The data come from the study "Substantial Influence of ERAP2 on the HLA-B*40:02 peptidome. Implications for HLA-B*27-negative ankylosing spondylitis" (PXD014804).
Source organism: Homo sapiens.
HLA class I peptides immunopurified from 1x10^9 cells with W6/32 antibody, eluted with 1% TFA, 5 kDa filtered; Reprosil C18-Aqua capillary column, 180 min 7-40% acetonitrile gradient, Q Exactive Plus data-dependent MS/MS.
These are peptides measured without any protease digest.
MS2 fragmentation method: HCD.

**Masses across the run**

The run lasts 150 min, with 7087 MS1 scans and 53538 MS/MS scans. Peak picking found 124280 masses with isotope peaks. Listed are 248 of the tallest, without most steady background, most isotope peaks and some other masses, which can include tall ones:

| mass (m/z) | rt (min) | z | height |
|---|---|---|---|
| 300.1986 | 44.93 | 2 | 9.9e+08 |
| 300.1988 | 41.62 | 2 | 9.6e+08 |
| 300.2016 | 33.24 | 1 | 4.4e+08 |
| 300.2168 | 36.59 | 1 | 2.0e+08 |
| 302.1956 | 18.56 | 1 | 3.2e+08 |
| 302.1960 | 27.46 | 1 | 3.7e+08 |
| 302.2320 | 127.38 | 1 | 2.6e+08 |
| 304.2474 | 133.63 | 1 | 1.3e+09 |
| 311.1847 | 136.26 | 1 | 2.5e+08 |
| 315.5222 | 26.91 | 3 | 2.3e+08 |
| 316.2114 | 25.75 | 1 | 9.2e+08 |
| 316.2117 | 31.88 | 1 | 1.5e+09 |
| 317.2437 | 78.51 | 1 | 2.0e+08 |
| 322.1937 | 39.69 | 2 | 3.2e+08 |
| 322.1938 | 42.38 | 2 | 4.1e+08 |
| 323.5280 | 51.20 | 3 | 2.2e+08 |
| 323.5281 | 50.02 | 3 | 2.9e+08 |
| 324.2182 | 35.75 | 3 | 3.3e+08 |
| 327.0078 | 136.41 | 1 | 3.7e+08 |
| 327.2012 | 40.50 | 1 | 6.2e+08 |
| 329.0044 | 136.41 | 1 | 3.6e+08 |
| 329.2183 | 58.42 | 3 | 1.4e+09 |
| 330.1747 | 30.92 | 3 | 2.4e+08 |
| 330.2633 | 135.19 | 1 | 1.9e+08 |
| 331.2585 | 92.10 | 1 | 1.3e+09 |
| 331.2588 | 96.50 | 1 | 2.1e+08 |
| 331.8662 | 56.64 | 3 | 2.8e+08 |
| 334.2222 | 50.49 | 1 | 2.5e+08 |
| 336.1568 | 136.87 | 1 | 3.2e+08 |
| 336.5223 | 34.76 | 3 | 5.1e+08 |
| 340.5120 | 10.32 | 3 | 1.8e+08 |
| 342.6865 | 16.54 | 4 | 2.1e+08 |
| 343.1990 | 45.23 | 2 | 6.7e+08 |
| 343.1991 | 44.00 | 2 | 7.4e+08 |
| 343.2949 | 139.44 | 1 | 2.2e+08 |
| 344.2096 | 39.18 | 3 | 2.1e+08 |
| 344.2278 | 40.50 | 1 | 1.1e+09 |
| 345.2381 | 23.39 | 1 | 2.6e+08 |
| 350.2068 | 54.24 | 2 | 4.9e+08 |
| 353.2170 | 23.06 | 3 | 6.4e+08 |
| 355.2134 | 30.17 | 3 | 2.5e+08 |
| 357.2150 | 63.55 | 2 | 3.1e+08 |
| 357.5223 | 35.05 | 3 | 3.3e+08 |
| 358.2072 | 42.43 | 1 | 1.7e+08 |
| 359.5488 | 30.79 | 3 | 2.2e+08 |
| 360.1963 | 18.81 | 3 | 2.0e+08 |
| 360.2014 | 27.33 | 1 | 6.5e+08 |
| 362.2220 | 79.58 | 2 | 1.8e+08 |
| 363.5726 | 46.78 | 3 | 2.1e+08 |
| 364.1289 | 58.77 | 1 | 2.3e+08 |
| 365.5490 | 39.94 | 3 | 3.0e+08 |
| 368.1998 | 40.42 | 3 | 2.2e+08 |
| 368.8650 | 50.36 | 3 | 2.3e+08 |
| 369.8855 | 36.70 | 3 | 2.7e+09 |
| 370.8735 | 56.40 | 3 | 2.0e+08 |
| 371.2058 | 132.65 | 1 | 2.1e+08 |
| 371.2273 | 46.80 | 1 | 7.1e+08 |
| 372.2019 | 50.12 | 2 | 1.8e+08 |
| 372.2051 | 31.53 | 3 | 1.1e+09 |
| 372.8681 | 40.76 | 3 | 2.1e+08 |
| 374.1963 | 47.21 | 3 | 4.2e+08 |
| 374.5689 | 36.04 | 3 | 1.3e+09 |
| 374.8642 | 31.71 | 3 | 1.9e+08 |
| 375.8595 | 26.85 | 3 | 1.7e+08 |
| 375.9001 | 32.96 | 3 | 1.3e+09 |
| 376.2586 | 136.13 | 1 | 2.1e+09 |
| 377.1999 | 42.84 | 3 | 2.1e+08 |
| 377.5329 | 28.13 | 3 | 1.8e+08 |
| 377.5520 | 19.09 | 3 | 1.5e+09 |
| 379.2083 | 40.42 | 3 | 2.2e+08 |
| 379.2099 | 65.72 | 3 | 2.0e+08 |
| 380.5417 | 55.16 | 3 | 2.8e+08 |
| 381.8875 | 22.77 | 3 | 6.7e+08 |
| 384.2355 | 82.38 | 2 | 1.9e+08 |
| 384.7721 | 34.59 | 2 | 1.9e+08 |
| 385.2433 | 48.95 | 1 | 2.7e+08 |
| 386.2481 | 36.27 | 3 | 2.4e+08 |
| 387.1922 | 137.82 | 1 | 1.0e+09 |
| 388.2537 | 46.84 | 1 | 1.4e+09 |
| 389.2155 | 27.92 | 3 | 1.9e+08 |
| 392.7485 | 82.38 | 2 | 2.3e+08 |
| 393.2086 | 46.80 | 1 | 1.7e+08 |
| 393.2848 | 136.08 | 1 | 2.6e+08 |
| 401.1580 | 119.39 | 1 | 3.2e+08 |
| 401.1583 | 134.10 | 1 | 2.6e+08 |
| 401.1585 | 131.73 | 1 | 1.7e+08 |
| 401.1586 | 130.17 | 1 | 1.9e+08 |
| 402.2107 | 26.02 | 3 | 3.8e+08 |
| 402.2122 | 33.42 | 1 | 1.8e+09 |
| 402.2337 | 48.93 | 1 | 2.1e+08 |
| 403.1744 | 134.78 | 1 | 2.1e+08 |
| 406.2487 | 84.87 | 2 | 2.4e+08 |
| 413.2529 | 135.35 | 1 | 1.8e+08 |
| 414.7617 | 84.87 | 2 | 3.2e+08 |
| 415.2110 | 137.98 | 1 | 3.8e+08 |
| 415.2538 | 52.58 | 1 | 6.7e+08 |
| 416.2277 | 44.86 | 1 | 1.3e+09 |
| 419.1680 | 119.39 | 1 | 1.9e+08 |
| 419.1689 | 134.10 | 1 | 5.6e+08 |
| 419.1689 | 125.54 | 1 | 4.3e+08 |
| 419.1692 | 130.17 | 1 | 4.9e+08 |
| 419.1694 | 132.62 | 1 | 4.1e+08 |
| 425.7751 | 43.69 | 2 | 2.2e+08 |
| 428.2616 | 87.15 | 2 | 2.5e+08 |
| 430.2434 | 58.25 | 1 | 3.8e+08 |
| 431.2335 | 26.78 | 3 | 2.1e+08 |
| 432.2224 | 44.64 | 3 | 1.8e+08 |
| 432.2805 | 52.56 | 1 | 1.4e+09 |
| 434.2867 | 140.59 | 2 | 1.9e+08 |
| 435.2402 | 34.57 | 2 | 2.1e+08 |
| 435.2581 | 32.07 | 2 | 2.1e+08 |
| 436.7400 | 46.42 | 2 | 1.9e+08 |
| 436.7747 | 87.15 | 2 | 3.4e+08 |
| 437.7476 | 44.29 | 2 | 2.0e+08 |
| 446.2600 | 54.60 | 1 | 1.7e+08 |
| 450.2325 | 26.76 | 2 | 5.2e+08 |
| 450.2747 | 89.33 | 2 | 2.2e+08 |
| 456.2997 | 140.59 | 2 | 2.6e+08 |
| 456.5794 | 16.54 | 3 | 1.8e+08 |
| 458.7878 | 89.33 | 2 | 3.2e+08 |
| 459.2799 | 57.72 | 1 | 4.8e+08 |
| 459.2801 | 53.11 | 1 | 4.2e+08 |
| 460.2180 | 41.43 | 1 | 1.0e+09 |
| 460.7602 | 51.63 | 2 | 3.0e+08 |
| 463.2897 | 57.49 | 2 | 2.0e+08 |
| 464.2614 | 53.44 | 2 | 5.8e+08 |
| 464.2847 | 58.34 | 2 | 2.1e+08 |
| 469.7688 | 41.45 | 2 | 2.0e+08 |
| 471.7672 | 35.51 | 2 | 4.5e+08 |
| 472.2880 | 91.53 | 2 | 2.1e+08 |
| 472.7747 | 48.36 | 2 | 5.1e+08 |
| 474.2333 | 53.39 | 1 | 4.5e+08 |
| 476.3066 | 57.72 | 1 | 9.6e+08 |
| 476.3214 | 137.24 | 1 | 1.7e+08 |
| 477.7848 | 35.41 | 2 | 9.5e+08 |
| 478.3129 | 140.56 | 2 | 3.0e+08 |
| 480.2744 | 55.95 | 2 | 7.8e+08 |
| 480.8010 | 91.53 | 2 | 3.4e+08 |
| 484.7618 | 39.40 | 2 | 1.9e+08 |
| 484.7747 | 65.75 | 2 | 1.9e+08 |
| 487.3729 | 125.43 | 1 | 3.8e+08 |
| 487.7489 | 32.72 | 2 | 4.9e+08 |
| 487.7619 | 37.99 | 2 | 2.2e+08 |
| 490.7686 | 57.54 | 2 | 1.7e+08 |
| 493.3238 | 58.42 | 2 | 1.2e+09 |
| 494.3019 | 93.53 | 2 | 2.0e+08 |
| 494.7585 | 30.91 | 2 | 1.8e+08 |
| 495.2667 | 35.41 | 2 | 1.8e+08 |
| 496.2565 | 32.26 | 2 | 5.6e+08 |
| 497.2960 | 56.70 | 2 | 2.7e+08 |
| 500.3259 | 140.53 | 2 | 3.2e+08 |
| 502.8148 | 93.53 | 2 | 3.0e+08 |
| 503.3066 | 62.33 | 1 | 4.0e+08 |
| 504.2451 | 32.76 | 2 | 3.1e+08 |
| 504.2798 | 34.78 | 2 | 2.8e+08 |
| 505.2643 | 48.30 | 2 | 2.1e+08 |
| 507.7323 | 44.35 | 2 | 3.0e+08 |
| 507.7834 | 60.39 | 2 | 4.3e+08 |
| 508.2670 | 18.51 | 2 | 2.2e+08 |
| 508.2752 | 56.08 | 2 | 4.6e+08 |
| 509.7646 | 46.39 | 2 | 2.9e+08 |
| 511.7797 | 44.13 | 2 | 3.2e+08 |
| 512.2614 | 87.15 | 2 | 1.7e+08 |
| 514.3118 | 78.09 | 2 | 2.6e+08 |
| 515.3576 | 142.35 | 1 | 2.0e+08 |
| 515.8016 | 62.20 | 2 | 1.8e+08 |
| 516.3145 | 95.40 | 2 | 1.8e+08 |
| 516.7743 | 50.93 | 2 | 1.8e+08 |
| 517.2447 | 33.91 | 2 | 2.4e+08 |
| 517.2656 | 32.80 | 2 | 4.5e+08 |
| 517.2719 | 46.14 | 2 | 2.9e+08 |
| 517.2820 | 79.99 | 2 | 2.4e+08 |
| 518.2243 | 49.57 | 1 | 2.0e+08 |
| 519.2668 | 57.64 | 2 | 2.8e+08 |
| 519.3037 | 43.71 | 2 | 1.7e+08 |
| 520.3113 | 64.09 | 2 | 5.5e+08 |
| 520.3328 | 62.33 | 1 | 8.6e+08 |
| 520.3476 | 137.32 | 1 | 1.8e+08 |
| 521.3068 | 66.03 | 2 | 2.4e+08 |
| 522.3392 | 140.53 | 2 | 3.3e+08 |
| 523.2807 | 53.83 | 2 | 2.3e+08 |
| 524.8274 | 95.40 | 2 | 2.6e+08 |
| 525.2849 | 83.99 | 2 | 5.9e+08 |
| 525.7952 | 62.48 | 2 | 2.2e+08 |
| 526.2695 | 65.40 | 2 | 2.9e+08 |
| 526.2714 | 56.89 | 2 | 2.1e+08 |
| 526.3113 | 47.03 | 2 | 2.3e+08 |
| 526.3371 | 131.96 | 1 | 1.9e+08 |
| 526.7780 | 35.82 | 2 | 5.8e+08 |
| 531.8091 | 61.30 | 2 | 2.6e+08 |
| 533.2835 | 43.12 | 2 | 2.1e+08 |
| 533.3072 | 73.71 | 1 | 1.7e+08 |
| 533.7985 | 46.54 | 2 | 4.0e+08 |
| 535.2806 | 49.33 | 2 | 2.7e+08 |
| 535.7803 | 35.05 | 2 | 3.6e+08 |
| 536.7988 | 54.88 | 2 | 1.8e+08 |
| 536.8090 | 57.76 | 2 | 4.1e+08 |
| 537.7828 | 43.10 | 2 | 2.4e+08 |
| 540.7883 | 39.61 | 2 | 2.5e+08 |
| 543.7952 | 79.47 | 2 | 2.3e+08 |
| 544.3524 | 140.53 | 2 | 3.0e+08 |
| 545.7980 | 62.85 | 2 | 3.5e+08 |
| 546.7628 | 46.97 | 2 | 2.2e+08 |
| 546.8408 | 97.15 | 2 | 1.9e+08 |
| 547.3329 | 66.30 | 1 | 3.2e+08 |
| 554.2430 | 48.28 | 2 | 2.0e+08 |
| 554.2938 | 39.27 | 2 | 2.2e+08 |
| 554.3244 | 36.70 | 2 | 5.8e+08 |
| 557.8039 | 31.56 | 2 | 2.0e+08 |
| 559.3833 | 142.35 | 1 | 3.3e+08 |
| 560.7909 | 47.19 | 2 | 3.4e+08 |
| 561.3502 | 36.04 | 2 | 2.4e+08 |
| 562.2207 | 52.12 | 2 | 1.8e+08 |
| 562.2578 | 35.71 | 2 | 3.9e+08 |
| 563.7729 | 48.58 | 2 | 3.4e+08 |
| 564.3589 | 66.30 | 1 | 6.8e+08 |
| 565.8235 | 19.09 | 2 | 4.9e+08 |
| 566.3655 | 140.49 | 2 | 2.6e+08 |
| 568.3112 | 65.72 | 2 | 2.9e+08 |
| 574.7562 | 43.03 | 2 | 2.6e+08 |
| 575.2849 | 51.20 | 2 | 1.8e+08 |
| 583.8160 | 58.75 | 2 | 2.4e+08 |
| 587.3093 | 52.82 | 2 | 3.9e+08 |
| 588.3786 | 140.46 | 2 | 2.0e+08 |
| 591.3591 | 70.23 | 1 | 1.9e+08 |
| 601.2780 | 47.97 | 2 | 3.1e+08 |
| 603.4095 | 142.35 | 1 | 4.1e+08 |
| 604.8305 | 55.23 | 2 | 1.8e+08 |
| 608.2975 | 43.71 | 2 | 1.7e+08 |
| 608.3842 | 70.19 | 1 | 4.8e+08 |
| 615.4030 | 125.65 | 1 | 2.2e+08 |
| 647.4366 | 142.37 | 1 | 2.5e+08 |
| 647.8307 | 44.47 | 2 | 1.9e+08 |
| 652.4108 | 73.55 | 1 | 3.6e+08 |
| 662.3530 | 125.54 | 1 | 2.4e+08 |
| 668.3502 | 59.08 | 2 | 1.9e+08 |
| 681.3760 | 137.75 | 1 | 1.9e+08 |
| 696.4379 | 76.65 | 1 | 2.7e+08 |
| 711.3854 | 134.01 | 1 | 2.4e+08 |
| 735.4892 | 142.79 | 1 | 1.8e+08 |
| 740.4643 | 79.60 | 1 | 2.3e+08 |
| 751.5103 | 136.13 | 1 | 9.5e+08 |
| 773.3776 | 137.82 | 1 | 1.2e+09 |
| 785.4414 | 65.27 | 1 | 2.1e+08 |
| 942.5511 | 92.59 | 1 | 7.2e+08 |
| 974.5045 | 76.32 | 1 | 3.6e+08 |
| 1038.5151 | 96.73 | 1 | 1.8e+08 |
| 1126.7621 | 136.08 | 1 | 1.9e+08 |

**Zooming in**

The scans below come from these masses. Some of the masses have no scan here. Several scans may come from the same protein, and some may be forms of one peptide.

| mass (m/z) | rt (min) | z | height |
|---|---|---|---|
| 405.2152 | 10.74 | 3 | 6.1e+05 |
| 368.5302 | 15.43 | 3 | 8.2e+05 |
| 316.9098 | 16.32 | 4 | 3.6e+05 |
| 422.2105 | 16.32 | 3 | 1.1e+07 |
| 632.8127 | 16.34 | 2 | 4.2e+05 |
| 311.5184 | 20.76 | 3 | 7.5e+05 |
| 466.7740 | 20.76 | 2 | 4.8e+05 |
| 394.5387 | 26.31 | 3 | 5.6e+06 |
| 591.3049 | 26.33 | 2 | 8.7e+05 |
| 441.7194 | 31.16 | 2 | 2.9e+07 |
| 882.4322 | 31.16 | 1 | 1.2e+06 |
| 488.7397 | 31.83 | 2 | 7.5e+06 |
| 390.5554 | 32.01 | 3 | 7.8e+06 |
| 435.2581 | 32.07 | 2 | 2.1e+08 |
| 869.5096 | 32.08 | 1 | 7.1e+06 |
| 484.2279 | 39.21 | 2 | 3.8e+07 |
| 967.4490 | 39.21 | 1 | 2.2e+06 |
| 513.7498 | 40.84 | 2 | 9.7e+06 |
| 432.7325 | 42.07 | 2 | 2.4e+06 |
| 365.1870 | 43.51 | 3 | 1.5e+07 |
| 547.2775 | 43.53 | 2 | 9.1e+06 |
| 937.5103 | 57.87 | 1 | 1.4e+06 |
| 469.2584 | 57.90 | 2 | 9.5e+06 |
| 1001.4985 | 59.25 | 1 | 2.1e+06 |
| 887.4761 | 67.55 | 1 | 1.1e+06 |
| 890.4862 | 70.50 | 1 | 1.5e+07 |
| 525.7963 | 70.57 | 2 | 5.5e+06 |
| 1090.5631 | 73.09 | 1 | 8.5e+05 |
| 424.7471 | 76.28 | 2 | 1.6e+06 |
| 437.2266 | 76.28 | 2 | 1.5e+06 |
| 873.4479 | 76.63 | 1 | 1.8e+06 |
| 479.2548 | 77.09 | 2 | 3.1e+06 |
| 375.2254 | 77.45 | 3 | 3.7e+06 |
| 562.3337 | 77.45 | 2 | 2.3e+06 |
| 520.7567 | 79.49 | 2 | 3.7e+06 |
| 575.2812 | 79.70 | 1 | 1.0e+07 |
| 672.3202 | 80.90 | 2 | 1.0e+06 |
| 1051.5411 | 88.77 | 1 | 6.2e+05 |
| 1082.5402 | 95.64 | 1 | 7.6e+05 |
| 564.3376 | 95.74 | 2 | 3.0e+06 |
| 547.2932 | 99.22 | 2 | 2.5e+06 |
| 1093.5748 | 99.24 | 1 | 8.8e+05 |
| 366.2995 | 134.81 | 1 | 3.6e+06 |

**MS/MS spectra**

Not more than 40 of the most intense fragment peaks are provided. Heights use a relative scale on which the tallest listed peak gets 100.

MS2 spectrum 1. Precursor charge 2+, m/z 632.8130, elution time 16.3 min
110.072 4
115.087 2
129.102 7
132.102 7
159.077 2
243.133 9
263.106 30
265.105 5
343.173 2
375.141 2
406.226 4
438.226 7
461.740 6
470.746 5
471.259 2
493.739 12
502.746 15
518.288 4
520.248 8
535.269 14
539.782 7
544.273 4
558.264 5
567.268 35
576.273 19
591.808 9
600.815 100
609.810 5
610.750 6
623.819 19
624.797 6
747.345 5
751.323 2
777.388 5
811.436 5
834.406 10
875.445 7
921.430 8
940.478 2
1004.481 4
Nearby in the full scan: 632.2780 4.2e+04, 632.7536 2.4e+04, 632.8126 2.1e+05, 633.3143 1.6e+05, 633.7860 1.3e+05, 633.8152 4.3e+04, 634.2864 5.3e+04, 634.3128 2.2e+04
First choice: GERKM(+15.99)EKEEL (confidence 0.99)
Source protein: Anaphase-promoting complex subunit 5 (ANAPC5, Q9UJX4)
Explained peaks:
- p-64^2, 600.815
- b9^2, 567.268
- p-18^2, 623.819
- b8^2, 502.746
- b8-18^2, 493.739
- y2-18, 243.133
- b7, 875.445
- b7^2, 438.226
- y8^2, 539.782
- y1, 132.102
- y7^2, 461.740
- b6, 747.345
- b9-18^2, 558.264
- b8, 1004.481
- y4, 518.288
- a2, 159.077
- b3, 343.173
- b4, 471.259

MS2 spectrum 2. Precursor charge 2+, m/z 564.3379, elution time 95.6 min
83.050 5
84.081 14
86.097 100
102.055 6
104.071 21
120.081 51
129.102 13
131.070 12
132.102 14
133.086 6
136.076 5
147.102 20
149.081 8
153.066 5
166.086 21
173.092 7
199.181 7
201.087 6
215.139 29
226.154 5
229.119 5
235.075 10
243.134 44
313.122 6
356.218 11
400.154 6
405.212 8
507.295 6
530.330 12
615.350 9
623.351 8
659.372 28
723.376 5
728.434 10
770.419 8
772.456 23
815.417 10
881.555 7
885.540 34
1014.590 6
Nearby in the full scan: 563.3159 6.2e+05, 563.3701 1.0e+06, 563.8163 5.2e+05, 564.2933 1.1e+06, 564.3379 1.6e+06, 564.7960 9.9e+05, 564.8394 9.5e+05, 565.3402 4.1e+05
First choice: LELIELREL (confidence 0.99)
Source protein: WD40 repeat-containing protein SMU1 (SMU1, Q2TAY7)
Explained peaks:
- immonium L/I, 86.097
- b2, 243.134
- y7, 885.540
- a2, 215.139
- y5, 659.372
- y6, 772.456
- y1, 132.102
- y4, 530.330
- b3, 356.218
- y8, 1014.590
- immonium E, 102.055
Probable co-eluting peptide: KEFPLLSM(+15.99)F [z=2] - y1 166.086, y2 313.122, y3 400.154, b3 405.212, b5 615.350, y6 723.376, b6 728.434

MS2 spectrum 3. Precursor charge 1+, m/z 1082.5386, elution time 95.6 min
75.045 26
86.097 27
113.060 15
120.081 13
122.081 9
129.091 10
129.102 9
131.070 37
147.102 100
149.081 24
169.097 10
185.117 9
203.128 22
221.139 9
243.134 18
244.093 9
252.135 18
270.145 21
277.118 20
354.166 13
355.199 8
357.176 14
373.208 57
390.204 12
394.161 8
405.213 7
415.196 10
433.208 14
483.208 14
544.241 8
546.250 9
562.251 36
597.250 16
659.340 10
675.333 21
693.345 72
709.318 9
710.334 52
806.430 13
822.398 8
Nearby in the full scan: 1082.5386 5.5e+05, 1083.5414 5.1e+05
First choice: FELPATYEI (confidence 0.99)
Source protein: Polyamine-transporting ATPase 13A3 (ATP13A3, Q9H7F0)
Explained peaks:
- y6, 693.345
- PATYE internal, 562.251
- immonium L/I, 86.097
- y6-18, 675.333
- PAT internal, 270.145
- b2, 277.118
- PAT-18 internal, 252.135
- y2-18, 243.134
- PATY internal, 433.208
- y7, 806.430
- immonium F, 120.081
- b3, 390.204
- b6, 659.340
- b7, 822.398
- TYE internal, 394.161

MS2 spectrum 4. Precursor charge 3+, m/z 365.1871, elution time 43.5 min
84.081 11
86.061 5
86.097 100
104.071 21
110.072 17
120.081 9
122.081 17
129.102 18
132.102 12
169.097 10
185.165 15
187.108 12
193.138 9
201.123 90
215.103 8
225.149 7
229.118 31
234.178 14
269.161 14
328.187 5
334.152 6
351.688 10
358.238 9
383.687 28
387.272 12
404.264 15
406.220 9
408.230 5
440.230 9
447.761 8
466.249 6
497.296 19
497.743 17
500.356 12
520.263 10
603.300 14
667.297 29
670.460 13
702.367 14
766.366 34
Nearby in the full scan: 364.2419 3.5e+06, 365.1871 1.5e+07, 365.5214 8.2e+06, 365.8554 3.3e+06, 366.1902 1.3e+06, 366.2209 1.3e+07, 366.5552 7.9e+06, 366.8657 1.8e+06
First choice: VDIVM(+15.99)NHHL (confidence 0.99)
Source protein: Translationally-controlled tumor protein (TPT1, P13693)
Explained peaks:
- immonium L/I, 86.097
- DI-28 internal, 201.123
- y6, 766.366
- DI internal, 229.118
- y5, 667.297
- y6^2, 383.687
- immonium H, 110.072
- y8^2, 497.743
- y5-64, 603.300
- y6-64, 702.367
- y2, 269.161
- a2, 187.108
- y1, 132.102
- y4, 520.263
- y6-64^2, 351.688
- y7^2, 440.230
- y3, 406.220
- b2, 215.103
- y5^2, 334.152
- y7-64^2, 408.230
- b3, 328.187

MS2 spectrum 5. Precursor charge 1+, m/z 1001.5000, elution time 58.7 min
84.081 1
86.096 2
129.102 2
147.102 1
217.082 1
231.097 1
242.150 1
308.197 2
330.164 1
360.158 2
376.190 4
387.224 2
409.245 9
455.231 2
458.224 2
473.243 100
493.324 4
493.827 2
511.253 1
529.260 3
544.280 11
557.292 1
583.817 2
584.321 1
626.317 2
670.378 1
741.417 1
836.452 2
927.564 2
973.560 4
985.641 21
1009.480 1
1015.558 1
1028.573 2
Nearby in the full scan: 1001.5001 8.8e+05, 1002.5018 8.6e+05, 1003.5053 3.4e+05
First choice: SELQAPPLM(+15.99) (confidence 0.99)
Source protein: MAD2L1-binding protein (MAD2L1BP, Q15013)
Explained peaks:
- y4, 473.243
- y5, 544.280
- y4-64, 409.245
- y3, 376.190
- b5, 529.260
- PPL internal, 308.197
- y4-18, 455.231
- b4, 458.224
- b6, 626.317
- immonium L/I, 86.096
- b8, 836.452
- LQ internal, 242.150
- b2, 217.082
- b5-18, 511.253
- b3, 330.164

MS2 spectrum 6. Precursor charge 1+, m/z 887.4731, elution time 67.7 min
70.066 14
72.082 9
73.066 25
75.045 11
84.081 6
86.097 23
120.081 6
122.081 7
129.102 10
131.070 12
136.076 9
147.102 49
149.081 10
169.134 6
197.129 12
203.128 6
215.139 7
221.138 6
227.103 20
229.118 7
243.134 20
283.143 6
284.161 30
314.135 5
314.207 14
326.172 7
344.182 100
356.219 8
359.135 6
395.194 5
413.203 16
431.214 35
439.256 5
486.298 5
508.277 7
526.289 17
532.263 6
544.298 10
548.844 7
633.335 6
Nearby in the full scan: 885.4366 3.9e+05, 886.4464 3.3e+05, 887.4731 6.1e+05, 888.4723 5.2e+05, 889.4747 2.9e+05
First choice: LEITSPEV (confidence 0.98)
Source protein: Interferon-induced GTP-binding protein Mx2 (MX2, P20592)
Explained peaks:
- y3, 344.182
- y4, 431.214
- immonium L/I, 86.097
- PE internal, 227.103
- b2, 243.134
- b5-18, 526.289
- y4-18, 413.203
- immonium P, 70.066
- b5, 544.298
- immonium V, 72.082
- b3, 356.219
- y3-18, 326.172
- a2, 215.139
- y2-18, 229.118
- y5, 532.263
- b4-18, 439.256
- SPE internal, 314.135

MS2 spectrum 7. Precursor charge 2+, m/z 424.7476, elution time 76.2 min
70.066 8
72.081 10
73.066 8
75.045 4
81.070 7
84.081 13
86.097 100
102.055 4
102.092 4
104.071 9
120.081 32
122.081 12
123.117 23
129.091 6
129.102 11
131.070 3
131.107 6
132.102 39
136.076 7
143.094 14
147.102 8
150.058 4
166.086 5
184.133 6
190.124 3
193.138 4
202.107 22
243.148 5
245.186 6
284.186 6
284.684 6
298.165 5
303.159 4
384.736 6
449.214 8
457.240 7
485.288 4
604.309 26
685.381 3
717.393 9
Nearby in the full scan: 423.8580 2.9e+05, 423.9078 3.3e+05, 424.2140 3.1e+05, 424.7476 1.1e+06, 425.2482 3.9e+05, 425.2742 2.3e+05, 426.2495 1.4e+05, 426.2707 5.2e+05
First choice: KQEAFLL (confidence 0.25); KDAAAFLL (confidence 0.20); KNVDFLI (confidence 0.10)
Explained peaks under the best match:
- immonium L/I, 86.097
- y1, 132.102
- immonium F, 120.081
- b5, 604.309
- immonium K-17, 84.081
- b6, 717.393
- b4, 457.240
- y2, 245.186
- immonium E, 102.055

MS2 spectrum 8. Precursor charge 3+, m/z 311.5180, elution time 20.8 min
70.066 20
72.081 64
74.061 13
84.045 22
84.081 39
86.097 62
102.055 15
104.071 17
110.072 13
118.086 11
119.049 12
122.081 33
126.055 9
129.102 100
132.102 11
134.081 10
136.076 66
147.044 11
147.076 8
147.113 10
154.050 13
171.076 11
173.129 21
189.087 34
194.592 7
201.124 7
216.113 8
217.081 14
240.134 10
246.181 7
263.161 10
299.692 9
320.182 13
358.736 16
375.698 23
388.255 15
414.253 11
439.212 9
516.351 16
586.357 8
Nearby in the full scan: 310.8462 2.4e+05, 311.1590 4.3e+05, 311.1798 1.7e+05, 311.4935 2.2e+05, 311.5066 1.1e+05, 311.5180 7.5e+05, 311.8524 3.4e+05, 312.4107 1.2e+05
First choice: SETVKAAKV (confidence 0.99)
Source protein: HAUS augmin-like complex subunit 4 (HAUS4, Q9H6D7)
Explained peaks:
- immonium V, 72.081
- immonium K-17, 84.081
- a2, 189.087
- immonium E-18, 84.045
- y7^2, 358.736
- y5, 516.351
- immonium E, 102.055
- y4, 388.255
- b2, 217.081
- immonium T, 74.061
- y8-18^2, 414.253
- y1, 118.086
- y2, 246.181

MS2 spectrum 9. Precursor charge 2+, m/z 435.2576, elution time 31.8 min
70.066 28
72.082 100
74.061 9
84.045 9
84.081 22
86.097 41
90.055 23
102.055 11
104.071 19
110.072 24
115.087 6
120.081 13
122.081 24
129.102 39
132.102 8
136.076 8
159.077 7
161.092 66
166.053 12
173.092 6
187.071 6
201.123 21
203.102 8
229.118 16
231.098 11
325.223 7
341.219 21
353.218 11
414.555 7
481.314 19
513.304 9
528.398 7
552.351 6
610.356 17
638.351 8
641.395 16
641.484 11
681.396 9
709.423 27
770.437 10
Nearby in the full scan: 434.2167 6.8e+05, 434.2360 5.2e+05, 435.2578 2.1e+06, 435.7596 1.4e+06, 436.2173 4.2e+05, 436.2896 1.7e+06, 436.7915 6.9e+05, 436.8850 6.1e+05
First choice: VEKPVGVAA (confidence 0.99)
Source protein: Genetic suppressor element 1 (GSE1, Q14687)
Explained peaks:
- immonium V, 72.082
- y2, 161.092
- immonium P, 70.066
- b7, 709.423
- y1, 90.055
- immonium K-17, 84.081
- a2, 201.123
- b6, 610.356
- y7, 641.395
- b2, 229.118
- PVGV internal, 353.218
- immonium E, 102.055
- y8, 770.437
- immonium E-18, 84.045
- y6, 513.304
- KPV internal, 325.223

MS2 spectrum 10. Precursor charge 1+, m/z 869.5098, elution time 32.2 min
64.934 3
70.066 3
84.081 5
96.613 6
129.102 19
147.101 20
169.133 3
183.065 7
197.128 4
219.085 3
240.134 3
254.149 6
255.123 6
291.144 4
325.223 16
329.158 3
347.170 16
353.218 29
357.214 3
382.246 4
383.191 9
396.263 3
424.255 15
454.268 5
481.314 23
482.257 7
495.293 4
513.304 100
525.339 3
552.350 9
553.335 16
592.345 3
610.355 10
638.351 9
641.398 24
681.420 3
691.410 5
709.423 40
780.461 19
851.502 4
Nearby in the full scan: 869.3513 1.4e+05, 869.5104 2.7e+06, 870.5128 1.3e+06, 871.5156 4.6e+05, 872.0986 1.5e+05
The same neutral mass as scan 9, at another charge and at about the same time. Shared peaks include scan 9's b6, b7, y6 and y7.
First choice: VEKPVGVAA (confidence 0.99)
Source protein: Genetic suppressor element 1 (GSE1, Q14687)
Explained peaks:
- y6, 513.304
- b7, 709.423
- PVGV internal, 353.218
- y7, 641.398
- b8, 780.461
- KPV internal, 325.223
- b5, 553.335
- PVGVA internal, 424.255
- b6, 610.355
- PVG internal, 254.149
- immonium K-17, 84.081
- b4, 454.268
- b7-18, 691.410
- PV internal, 197.128
- p-18, 851.502
- KPVG internal, 382.246
- b3, 357.214
- a5, 525.339
- immonium P, 70.066
- PV-28 internal, 169.133
- b6-18, 592.345

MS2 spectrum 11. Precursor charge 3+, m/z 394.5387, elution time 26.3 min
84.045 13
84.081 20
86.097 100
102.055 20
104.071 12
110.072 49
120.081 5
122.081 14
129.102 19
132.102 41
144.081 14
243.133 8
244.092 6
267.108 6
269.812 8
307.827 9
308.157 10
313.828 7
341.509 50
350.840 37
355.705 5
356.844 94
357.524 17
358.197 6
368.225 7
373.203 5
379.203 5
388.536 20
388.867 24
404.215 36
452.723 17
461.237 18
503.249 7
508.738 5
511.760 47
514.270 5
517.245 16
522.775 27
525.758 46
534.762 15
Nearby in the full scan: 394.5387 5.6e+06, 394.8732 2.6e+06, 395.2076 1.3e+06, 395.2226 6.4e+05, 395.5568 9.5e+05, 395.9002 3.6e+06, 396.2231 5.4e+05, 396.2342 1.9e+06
First choice: HERIRDNEL (confidence 0.99)
Source protein: Centrosomal protein of 85 kDa-like (CEP85L, Q5SZL2)
Explained peaks:
- immonium L/I, 86.097
- immonium H, 110.072
- b8^2, 525.758
- y1, 132.102
- b6^2, 404.215
- y8^2, 522.775
- p-17^3, 388.867
- p-18^3, 388.536
- immonium E, 102.055
- b7^2, 461.237
- b7-17^2, 452.723
- b8-17^2, 517.245
- immonium E-18, 84.045
- y2-18, 243.133
- NE internal, 244.092
- b2, 267.108

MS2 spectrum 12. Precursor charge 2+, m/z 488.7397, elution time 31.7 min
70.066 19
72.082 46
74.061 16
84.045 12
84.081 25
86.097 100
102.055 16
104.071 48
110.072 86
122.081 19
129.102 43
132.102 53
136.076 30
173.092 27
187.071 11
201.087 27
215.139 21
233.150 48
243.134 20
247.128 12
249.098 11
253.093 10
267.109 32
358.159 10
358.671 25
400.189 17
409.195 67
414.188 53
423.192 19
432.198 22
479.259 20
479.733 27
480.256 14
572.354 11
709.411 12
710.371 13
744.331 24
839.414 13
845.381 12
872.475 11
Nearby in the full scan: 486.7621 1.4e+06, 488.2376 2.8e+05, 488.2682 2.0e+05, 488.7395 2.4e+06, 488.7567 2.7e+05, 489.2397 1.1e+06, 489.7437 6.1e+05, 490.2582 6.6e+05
First choice: HEKEGYTI (confidence 0.98)
Source protein: Clustered mitochondria protein homolog (CLUH, O75153)
Explained peaks:
- immonium L/I, 86.097
- immonium H, 110.072
- y1, 132.102
- b7-18^2, 414.188
- y2, 233.150
- b2, 267.109
- immonium Y, 136.076
- p-18^2, 479.733
- immonium K-17, 84.081
- b6, 744.331
- y2-18, 215.139
- b7^2, 423.192
- immonium T, 74.061
- immonium E, 102.055
- y6, 710.371
- y7, 839.414
- immonium E-18, 84.045
- b7, 845.381
- EG internal, 187.071
- b2-18, 249.098

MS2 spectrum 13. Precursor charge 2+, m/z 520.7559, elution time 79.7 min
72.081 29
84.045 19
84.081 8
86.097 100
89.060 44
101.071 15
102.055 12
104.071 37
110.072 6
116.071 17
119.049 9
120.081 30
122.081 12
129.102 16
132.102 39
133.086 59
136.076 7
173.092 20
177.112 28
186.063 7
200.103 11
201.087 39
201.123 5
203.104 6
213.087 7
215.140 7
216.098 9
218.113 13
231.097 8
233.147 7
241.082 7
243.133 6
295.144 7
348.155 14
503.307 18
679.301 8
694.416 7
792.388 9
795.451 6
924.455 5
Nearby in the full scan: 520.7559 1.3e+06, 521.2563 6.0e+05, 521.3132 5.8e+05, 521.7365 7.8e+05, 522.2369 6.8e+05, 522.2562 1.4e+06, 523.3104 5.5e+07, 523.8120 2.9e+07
First choice: AEFFLSQQA (confidence 0.85)
Source protein: Anaphase-promoting complex subunit 5 (ANAPC5, Q9UJX4)
Explained peaks:
- immonium L/I, 86.097
- b2, 201.087
- immonium F, 120.081
- a2, 173.092
- immonium E-18, 84.045
- immonium Q, 101.071
- b3, 348.155
- y2, 218.113
- immonium E, 102.055
- y2-18, 200.103

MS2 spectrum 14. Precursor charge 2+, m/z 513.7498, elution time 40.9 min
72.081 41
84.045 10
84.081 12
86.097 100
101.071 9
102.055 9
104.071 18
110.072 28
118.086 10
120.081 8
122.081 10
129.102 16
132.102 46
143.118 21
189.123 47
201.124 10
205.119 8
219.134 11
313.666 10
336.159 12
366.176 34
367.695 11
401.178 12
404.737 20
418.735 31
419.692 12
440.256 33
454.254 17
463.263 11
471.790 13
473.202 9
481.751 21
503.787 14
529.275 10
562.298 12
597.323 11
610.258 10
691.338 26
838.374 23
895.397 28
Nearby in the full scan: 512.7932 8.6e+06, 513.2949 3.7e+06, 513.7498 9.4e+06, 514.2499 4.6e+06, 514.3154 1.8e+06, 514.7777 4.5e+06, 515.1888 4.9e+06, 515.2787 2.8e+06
First choice: VEHPVEM(+15.99)GL (confidence 0.99)
Source protein: Schlafen family member 11 (SLFN11, Q7Z7L1)
Explained peaks:
- immonium L/I, 86.097
- y2, 189.123
- y1, 132.102
- immonium V, 72.081
- b3, 366.176
- b8, 895.397
- immonium H, 110.072
- b6, 691.338
- b7, 838.374
- p-64^2, 481.751
- b5, 562.298
- y3, 336.159
- b7^2, 419.692
- y6-64, 597.323
- a2, 201.124
- immonium E-18, 84.045
- immonium E, 102.055

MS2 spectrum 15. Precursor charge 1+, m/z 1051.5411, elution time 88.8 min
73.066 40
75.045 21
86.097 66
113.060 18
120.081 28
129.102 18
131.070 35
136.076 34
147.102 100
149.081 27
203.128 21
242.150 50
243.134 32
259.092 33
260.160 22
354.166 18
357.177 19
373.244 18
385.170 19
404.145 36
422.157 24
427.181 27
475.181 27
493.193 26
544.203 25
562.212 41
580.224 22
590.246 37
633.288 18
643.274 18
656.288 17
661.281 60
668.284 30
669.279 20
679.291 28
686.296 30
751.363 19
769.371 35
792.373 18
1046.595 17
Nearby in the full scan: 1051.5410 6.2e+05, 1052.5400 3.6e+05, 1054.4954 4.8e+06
First choice: EEYASVLQL (confidence 0.90)
Source protein: Origin recognition complex subunit 3 (ORC3, Q9UBD5)
Explained peaks:
- immonium L/I, 86.097
- b6-18, 661.281
- y2-18, 242.150
- b5-18, 562.212
- immonium Y, 136.076
- b2, 259.092
- b6, 679.291
- b4-18, 475.181
- b4, 493.193
- b3, 422.157
- y2, 260.160
- b5, 580.224
- b7, 792.373
- y3, 373.244

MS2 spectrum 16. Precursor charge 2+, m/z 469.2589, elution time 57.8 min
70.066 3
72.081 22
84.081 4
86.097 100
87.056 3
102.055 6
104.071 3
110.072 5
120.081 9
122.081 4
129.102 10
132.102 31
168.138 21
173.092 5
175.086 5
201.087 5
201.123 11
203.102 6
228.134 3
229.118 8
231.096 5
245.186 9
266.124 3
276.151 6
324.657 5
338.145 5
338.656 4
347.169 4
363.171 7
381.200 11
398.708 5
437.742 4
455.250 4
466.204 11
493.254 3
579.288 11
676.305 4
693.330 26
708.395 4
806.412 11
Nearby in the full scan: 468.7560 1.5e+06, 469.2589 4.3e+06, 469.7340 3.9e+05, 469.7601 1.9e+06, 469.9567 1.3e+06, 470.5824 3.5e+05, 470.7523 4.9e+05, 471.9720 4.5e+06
First choice: AEHQINLI (confidence 0.99)
Source protein: Small ribosomal subunit protein eS12 (RPS12, P25398)
Explained peaks:
- immonium L/I, 86.097
- y1, 132.102
- b6, 693.330
- b4, 466.204
- b5, 579.288
- b7, 806.412
- y2, 245.186
- immonium E, 102.055
- a2, 173.092
- b2, 201.087
- immonium H, 110.072
- b3, 338.145
- b6^2, 347.169
- b6-17, 676.305
- b6-17^2, 338.656
- HQIN internal, 493.254
- immonium N, 87.056
- IN internal, 228.134
- HQ internal, 266.124

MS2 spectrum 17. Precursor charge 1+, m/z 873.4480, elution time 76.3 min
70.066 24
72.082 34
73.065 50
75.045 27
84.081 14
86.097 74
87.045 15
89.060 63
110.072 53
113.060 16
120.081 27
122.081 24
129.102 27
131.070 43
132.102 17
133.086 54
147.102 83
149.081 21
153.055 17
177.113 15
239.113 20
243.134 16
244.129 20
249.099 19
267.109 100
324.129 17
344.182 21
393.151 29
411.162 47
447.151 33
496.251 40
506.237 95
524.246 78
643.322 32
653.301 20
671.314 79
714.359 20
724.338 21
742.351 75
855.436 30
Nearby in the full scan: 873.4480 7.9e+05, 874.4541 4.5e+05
First choice: HEGSIFAL (confidence 0.99)
Source protein: Echinoderm microtubule-associated protein-like 3 (EML3, Q32P44)
Explained peaks:
- b2, 267.109
- b5-18, 506.237
- b6, 671.314
- b5, 524.246
- b7, 742.351
- immonium L/I, 86.097
- immonium H, 110.072
- b4, 411.162
- a5, 496.251
- a6, 643.322
- p-18, 855.436
- b4-18, 393.151
- immonium F, 120.081
- b7-18, 724.338
- a7, 714.359
- a2, 239.113
- b6-18, 653.301
- b3, 324.129
- y1, 132.102

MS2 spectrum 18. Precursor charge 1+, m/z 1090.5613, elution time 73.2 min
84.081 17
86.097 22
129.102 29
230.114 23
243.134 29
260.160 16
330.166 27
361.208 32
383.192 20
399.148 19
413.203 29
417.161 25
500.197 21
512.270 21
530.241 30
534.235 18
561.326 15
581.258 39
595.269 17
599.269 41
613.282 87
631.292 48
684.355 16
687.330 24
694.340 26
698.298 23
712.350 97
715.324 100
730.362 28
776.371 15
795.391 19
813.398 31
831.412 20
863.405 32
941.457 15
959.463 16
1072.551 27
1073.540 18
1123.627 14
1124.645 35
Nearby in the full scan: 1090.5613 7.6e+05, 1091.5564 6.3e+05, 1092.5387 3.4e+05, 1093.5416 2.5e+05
First choice: AESELTVTQL (confidence 0.99)
Source protein: Kanadaptin (SLC4A1AP, Q9BWU0)
Explained peaks:
- b7-18, 712.350
- b6-18, 613.282
- b6, 631.292
- y3, 361.208
- b8-18, 813.398
- b5, 530.241
- EL internal, 243.134
- b7, 730.362
- SEL internal, 330.166
- p-18, 1072.551
- b4, 417.161
- TQ internal, 230.114
- immonium L/I, 86.097
- b8, 831.412
- p-17, 1073.540
- b9, 959.463
- y2, 260.160
- y5, 561.326
- b9-18, 941.457

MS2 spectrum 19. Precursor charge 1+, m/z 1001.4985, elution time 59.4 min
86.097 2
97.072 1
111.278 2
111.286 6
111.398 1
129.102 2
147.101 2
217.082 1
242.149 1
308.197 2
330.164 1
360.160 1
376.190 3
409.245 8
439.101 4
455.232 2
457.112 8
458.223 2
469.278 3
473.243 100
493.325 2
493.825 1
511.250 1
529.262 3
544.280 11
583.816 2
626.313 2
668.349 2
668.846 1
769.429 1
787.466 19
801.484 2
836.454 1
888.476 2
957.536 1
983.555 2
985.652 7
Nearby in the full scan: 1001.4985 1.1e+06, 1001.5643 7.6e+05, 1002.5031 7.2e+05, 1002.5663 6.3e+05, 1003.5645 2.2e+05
Same precursor as scan 5. Shared peaks include that scan's b3, b4, b5, b6, b8, y3, y4 and y5.
First choice: SELQAPPLM(+15.99) (confidence 0.99)
Source protein: MAD2L1-binding protein (MAD2L1BP, Q15013)
Explained peaks:
- y4, 473.243
- y5, 544.280
- y4-64, 409.245
- b5, 529.262
- y3, 376.190
- y4-18, 455.232
- immonium L/I, 86.097
- PPL internal, 308.197
- b6, 626.313
- b4, 458.223
- b8, 836.454
- LQ internal, 242.149
- b2, 217.082
- b3, 330.164
- b5-18, 511.250

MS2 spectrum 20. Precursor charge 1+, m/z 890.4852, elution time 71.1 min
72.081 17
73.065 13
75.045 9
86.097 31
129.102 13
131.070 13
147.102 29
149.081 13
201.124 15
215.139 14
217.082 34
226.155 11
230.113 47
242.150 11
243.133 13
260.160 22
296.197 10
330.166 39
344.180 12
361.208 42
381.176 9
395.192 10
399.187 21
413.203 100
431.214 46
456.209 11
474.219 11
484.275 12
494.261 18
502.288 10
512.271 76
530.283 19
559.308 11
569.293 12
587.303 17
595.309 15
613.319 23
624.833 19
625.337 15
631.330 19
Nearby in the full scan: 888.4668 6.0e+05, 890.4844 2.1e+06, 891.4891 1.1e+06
Compared with scan 18, the neutral mass is about 200.08 Da lighter. The peaks in common include scan 18's y2 and y3. Moved by the same mass: that scan's b4 to 217.082 (b2 here), b5 to 330.166 (b3 here), b6 to 431.214 (b4 here), b7 to 530.283 (b5 here), b8 to 631.330 (b6 here).
First choice: SELTVTQL (confidence 0.99)
Source protein: Kanadaptin (SLC4A1AP, Q9BWU0)
Explained peaks:
- b4-18, 413.203
- b5-18, 512.271
- TQ internal, 230.113
- b4, 431.214
- y3, 361.208
- b3, 330.166
- b2, 217.082
- immonium L/I, 86.097
- b6-18, 613.319
- y2, 260.160
- b5, 530.283
- b6, 631.330
- immonium V, 72.081
- TV internal, 201.124
- LT internal, 215.139
- EL internal, 243.133
- ELT internal, 344.180
- y2-18, 242.150
- a5, 502.288

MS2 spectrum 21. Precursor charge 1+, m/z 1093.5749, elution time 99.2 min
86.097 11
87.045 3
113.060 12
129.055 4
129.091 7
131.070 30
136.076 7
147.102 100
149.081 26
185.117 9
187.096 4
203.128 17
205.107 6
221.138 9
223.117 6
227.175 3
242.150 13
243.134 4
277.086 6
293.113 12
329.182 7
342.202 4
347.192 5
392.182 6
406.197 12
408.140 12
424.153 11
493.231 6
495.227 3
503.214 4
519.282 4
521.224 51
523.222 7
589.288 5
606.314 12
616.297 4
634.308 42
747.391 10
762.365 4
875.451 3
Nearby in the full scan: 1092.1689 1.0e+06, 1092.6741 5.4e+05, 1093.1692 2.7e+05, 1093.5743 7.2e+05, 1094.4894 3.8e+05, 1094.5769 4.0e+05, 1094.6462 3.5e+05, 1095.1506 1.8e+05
First choice: LDYEIIQSL (confidence 0.99)
Source protein: RNA cytidine acetyltransferase (NAT10, Q9H0A0)
Explained peaks:
- b4, 521.224
- b5, 634.308
- YEI internal, 406.197
- a5, 606.314
- DYE internal, 408.140
- immonium L/I, 86.097
- b6, 747.391
- immonium Y, 136.076
- y3-18, 329.182
- b3, 392.182
- a4, 493.231
- y3, 347.192
- b4-18, 503.214
- YEII internal, 519.282
- b5-18, 616.297
- b7, 875.451

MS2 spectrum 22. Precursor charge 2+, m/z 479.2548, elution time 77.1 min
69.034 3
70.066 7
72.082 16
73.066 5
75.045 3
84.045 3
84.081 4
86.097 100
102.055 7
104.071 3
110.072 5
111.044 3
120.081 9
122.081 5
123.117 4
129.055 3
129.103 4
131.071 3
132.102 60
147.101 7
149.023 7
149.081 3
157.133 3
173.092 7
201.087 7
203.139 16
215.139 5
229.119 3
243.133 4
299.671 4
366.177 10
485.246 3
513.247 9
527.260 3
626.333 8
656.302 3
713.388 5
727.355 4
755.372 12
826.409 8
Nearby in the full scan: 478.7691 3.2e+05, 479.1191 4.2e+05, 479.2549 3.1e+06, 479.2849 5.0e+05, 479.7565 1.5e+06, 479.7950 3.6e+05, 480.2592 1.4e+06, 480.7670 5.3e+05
First choice: VEHFLEAL (confidence 0.99)
Source protein: Peroxisomal targeting signal 1 receptor (PEX5, P50542)
Explained peaks:
- immonium L/I, 86.097
- y1, 132.102
- immonium V, 72.082
- y2, 203.139
- b6, 755.372
- b3, 366.177
- b4, 513.247
- immonium F, 120.081
- b7, 826.409
- b5, 626.333
- immonium E, 102.055
- EA-28 internal, 173.092
- EA internal, 201.087
- LE-28 internal, 215.139
- immonium H, 110.072
- LE internal, 243.133
- EHFL internal, 527.260
- immonium E-18, 84.045
- b2, 229.119

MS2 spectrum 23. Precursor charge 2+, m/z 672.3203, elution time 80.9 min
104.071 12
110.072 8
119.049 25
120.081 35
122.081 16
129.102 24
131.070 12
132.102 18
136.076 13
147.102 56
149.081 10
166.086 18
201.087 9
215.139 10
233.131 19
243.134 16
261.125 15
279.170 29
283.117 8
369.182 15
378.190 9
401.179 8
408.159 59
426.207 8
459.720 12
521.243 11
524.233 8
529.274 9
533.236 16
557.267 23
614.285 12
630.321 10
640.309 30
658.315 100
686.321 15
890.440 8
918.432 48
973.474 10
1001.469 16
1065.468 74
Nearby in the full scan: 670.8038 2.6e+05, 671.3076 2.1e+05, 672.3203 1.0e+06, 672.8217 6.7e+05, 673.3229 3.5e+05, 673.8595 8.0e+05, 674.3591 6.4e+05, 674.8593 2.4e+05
First choice: REDGVTPYM(+15.99)IF (confidence 0.99)
Source protein: Translationally-controlled tumor protein (TPT1, P13693)
Explained peaks:
- b6, 658.315
- b9, 1065.468
- PYM(+15.99) internal, 408.159
- b8, 918.432
- immonium F, 120.081
- b6-18, 640.309
- y2, 279.170
- b5, 557.267
- PY-28 internal, 233.131
- y1, 166.086
- b9^2, 533.236
- b9-64, 1001.469
- y5, 686.321
- PY internal, 261.125
- b7-18^2, 369.182
- immonium Y, 136.076
- b8^2, 459.720
- PYM(+15.99)I internal, 521.243
- a6, 630.321
- b7^2, 378.190
- a5, 529.274
- b3, 401.179
- a8, 890.440
- y3, 426.207
- b9-18^2, 524.233

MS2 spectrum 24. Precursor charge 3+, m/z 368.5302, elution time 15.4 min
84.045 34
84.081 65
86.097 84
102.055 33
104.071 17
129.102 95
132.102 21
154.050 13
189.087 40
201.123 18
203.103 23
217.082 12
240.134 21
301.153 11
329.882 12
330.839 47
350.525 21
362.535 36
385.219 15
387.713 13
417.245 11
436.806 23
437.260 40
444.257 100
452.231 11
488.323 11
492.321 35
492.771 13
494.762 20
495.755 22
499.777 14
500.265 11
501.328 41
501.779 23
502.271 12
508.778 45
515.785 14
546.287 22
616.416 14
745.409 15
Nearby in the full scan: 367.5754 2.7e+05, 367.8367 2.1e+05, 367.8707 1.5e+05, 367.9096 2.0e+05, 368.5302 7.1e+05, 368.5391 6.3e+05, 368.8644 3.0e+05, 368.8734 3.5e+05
First choice: unassigned

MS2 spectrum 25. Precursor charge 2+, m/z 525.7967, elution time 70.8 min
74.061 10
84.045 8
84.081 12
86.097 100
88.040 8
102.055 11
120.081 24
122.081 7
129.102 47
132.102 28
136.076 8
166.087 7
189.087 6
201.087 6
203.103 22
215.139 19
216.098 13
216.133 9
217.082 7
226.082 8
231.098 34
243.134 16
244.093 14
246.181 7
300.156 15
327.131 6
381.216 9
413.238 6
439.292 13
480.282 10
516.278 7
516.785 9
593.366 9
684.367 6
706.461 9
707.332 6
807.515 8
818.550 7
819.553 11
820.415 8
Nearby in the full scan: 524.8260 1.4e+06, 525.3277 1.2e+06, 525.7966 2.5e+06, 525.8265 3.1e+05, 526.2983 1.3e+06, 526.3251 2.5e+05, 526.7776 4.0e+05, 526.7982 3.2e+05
First choice: NETLIVSKF (confidence 0.90); IETPHEIVL (confidence 0.05)
Explained peaks under the best match:
- immonium L/I, 86.097
- immonium F, 120.081
- b2, 244.093
- a2, 216.098
- immonium K-17, 84.081
- immonium E, 102.055
- y4, 480.282
- immonium T, 74.061
- y3, 381.216
- y5, 593.366
- immonium E-18, 84.045
- b2-18, 226.082
- y1, 166.087
- b3-18, 327.131

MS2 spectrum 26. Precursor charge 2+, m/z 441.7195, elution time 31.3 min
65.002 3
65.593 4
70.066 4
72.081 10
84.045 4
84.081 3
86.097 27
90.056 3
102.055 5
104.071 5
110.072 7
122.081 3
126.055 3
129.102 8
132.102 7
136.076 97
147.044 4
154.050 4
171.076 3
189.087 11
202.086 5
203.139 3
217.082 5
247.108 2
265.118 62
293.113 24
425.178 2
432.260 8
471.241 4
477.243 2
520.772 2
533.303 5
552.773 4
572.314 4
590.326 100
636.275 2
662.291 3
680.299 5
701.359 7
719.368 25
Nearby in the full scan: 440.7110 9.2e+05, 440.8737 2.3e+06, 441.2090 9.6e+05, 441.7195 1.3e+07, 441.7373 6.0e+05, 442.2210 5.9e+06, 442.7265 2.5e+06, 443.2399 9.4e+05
First choice: YEGTGRSL (confidence 0.99)
Source protein: RNA cytidine acetyltransferase (NAT10, Q9H0A0)
Explained peaks:
- y6, 590.326
- immonium Y, 136.076
- a2, 265.118
- immonium L/I, 86.097
- y7, 719.368
- b2, 293.113
- y4, 432.260
- y7-18, 701.359
- y1, 132.102
- immonium E, 102.055
- y5, 533.303
- y6-18, 572.314
- immonium E-18, 84.045

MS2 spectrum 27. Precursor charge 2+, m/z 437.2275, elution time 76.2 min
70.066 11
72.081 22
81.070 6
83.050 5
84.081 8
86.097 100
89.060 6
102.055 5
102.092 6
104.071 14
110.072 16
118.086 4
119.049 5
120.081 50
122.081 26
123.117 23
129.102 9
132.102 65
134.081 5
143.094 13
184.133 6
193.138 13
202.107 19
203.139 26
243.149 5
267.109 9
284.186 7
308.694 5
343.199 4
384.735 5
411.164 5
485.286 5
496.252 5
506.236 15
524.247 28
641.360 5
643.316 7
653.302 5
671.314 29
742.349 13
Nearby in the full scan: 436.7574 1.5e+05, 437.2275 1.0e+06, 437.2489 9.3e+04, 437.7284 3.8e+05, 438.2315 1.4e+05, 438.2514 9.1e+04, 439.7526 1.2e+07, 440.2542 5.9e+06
Same neutral mass as scan 17, at another charge and at about the same time. Shared peaks include scan 17's b2, b4, b5, b6, b7 and y1.
First choice: HEGSIFAL (confidence 0.99)
Source protein: Echinoderm microtubule-associated protein-like 3 (EML3, Q32P44)
Explained peaks:
- immonium L/I, 86.097
- y1, 132.102
- immonium F, 120.081
- b6, 671.314
- b5, 524.247
- y2, 203.139
- immonium H, 110.072
- b5-18, 506.236
- b7, 742.349
- b2, 267.109
- a6, 643.316
- b6-18, 653.302
- b4, 411.164
- a5, 496.252
- immonium E, 102.055

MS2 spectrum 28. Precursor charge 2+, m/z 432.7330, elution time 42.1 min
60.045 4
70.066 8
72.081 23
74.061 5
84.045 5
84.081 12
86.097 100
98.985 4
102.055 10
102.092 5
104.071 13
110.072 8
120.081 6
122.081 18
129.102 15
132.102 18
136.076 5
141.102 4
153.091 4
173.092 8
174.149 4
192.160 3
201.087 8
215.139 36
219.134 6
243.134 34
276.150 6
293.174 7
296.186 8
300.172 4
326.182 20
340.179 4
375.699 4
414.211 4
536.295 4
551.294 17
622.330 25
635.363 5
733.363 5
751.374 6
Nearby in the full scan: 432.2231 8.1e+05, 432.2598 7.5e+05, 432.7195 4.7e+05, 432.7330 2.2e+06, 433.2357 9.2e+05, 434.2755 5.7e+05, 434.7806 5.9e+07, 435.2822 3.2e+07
First choice: LEAPQHGL (confidence 0.99)
Source protein: FGFR1 oncogene partner 2 (FGFR1OP2, Q9NVK5)
Explained peaks:
- immonium L/I, 86.097
- a2, 215.139
- b2, 243.134
- y6, 622.330
- y3, 326.182
- y1, 132.102
- y5, 551.294
- immonium E, 102.055
- EA-28 internal, 173.092
- immonium P, 70.066
- EA internal, 201.087
- immonium H, 110.072
- y5^2, 276.150
- y7, 751.374
- b7, 733.363
- immonium E-18, 84.045

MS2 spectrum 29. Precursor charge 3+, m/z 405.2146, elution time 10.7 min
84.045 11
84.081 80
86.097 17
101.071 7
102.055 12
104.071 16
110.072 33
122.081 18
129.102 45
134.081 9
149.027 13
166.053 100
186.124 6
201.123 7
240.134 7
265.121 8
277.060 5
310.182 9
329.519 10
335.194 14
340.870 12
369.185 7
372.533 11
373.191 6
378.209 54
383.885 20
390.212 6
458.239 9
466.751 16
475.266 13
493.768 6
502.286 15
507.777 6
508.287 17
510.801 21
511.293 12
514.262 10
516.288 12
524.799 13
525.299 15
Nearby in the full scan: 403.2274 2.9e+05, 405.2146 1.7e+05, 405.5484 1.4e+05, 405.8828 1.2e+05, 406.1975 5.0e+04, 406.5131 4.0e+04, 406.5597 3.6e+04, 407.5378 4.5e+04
First choice: KEIHKAQNVM(+15.99) (confidence 0.90)
Source protein: Interferon-induced GTP-binding protein Mx2 (MX2, P20592)
Explained peaks:
- y1, 166.053
- immonium K-17, 84.081
- immonium H, 110.072
- p-64^3, 383.885
- b4, 508.287
- immonium L/I, 86.097
- b8-17^2, 466.751
- b9^2 iso1, 525.299
- b8^2, 475.266
- b9^2, 524.799
- immonium E, 102.055
- b9-17^2, 516.288
- immonium E-18, 84.045
- y5-64, 514.262
- b5-17^2, 310.182
- y2, 265.121
- b2-18, 240.134
- y2-64, 201.123
- immonium Q, 101.071

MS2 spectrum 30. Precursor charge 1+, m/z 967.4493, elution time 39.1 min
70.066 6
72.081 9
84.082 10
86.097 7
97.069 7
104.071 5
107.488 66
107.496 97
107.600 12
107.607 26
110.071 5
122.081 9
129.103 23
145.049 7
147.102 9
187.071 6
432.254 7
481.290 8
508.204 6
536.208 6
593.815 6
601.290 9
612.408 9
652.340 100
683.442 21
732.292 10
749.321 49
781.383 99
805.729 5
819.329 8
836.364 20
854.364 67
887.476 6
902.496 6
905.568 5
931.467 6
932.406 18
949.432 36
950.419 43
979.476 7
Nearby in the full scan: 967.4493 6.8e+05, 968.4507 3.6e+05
First choice: GEEGYGRSL (confidence 0.99)
Source protein: Anaphase-promoting complex subunit 5 (ANAPC5, Q9UJX4)
Explained peaks:
- y6, 652.340
- y7, 781.383
- b7, 749.321
- p-17, 950.419
- p-18, 949.432
- b7-17, 732.292
- b8-17, 819.329
- immonium L/I, 86.097
- y4, 432.254
- b2, 187.071

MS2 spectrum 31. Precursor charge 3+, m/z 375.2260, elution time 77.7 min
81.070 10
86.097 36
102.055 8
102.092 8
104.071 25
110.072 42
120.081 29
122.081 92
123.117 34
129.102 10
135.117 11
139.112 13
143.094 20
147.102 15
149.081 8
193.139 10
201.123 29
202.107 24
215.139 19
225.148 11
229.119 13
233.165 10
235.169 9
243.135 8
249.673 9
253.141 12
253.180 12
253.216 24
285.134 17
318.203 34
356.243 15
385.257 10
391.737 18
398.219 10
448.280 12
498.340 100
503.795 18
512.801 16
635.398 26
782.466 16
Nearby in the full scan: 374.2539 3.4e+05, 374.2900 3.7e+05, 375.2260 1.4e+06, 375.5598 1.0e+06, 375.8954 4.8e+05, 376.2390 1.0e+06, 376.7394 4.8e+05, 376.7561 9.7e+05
First choice: VEIFHPLRL (confidence 0.99)
Source protein: Mitochondrial fission regulator 2 (MTFR2, Q6P444)
Explained peaks:
- y4, 498.340
- immonium H, 110.072
- immonium L/I, 86.097
- y5^2, 318.203
- a2, 201.123
- immonium F, 120.081
- y5, 635.398
- EI-28 internal, 215.139
- y6^2, 391.737
- y8-18^2, 503.795
- FH internal, 285.134
- y8^2, 512.801
- y6, 782.466
- b2, 229.119
- y7^2, 448.280
- IFH internal, 398.219
- y4^2, 249.673
- EI internal, 243.135
- immonium E, 102.055

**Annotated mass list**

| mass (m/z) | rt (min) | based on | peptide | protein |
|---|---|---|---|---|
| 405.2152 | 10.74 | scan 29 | KEIHKAQNVM(+15.99) | MX2 |
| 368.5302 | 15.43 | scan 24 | no label | - |
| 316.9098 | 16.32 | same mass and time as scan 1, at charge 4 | GERKM(+15.99)EKEEL | ANAPC5 |
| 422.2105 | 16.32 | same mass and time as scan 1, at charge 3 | GERKM(+15.99)EKEEL | ANAPC5 |
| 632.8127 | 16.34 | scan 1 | GERKM(+15.99)EKEEL | ANAPC5 |
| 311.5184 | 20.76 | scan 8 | SETVKAAKV | HAUS4 |
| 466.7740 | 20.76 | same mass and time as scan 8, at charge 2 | SETVKAAKV | HAUS4 |
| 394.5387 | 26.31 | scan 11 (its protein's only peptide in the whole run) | HERIRDNEL | CEP85L (rests on one peptide) |
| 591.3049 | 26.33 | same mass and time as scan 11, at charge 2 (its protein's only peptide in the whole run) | HERIRDNEL | CEP85L (rests on one peptide) |
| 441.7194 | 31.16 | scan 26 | YEGTGRSL | NAT10 |
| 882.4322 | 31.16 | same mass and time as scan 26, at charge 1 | YEGTGRSL | NAT10 |
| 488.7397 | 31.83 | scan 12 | HEKEGYTI | CLUH |
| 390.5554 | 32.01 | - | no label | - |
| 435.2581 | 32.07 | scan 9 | VEKPVGVAA | GSE1 |
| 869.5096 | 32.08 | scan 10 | VEKPVGVAA | GSE1 |
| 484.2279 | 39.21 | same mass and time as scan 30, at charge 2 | GEEGYGRSL | ANAPC5 |
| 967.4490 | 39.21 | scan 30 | GEEGYGRSL | ANAPC5 |
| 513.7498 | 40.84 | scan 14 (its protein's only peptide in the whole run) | VEHPVEM(+15.99)GL | SLFN11 (rests on one peptide) |
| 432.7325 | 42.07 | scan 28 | LEAPQHGL | FGFR1OP2 |
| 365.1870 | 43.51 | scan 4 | VDIVM(+15.99)NHHL | TPT1 |
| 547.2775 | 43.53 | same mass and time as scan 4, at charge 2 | VDIVM(+15.99)NHHL | TPT1 |
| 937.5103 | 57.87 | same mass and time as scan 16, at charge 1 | AEHQINLI | RPS12 |
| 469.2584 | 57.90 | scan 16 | AEHQINLI | RPS12 |
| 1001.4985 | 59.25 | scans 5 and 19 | SELQAPPLM(+15.99) | MAD2L1BP |
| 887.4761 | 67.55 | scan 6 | LEITSPEV | MX2 |
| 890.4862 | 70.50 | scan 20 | SELTVTQL | SLC4A1AP |
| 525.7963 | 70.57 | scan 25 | NETLIVSKF | - |
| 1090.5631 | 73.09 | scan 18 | AESELTVTQL | SLC4A1AP |
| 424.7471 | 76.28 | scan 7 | KQEAFLL (only a guess) | - |
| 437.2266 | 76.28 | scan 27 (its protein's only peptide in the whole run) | HEGSIFAL | EML3 (rests on one peptide) |
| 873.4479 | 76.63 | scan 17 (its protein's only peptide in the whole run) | HEGSIFAL | EML3 (rests on one peptide) |
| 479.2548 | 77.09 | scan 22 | VEHFLEAL | PEX5 |
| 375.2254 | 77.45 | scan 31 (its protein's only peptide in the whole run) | VEIFHPLRL | MTFR2 (rests on one peptide) |
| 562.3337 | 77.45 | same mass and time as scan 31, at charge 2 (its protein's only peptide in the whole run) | VEIFHPLRL | MTFR2 (rests on one peptide) |
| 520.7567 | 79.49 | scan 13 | AEFFLSQQA | ANAPC5 |
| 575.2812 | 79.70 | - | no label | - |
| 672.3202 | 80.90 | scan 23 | REDGVTPYM(+15.99)IF | TPT1 |
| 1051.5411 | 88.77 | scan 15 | EEYASVLQL | ORC3 |
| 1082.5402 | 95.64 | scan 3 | FELPATYEI | ATP13A3 |
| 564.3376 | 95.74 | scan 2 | LELIELREL | SMU1 |
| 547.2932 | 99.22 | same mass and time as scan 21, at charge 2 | LDYEIIQSL | NAT10 |
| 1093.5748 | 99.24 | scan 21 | LDYEIIQSL | NAT10 |
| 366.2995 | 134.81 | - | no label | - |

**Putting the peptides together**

- Scans 1, 13 and 30: 3 peptides of Anaphase-promoting complex subunit 5 (ANAPC5, Q9UJX4). These scans cover residues 183-192, 212-220 and 292-300 of its 755 residues.
- Scans 4 and 23: 2 peptides of Translationally-controlled tumor protein (TPT1, P13693). These scans cover residues 70-78 and 152-162 of its 172 residues.
- Scans 6 and 29: 2 peptides of Interferon-induced GTP-binding protein Mx2 (MX2, P20592). These scans cover residues 188-197 and 211-218 of its 715 residues.
- Scans 18 and 20: 2 peptides of Kanadaptin (SLC4A1AP, Q9BWU0). These scans cover residues 229-238 of its 742 residues.
- Scans 21 and 26: 2 peptides of RNA cytidine acetyltransferase (NAT10, Q9H0A0). These scans cover residues 339-347 and 416-423 of its 1025 residues.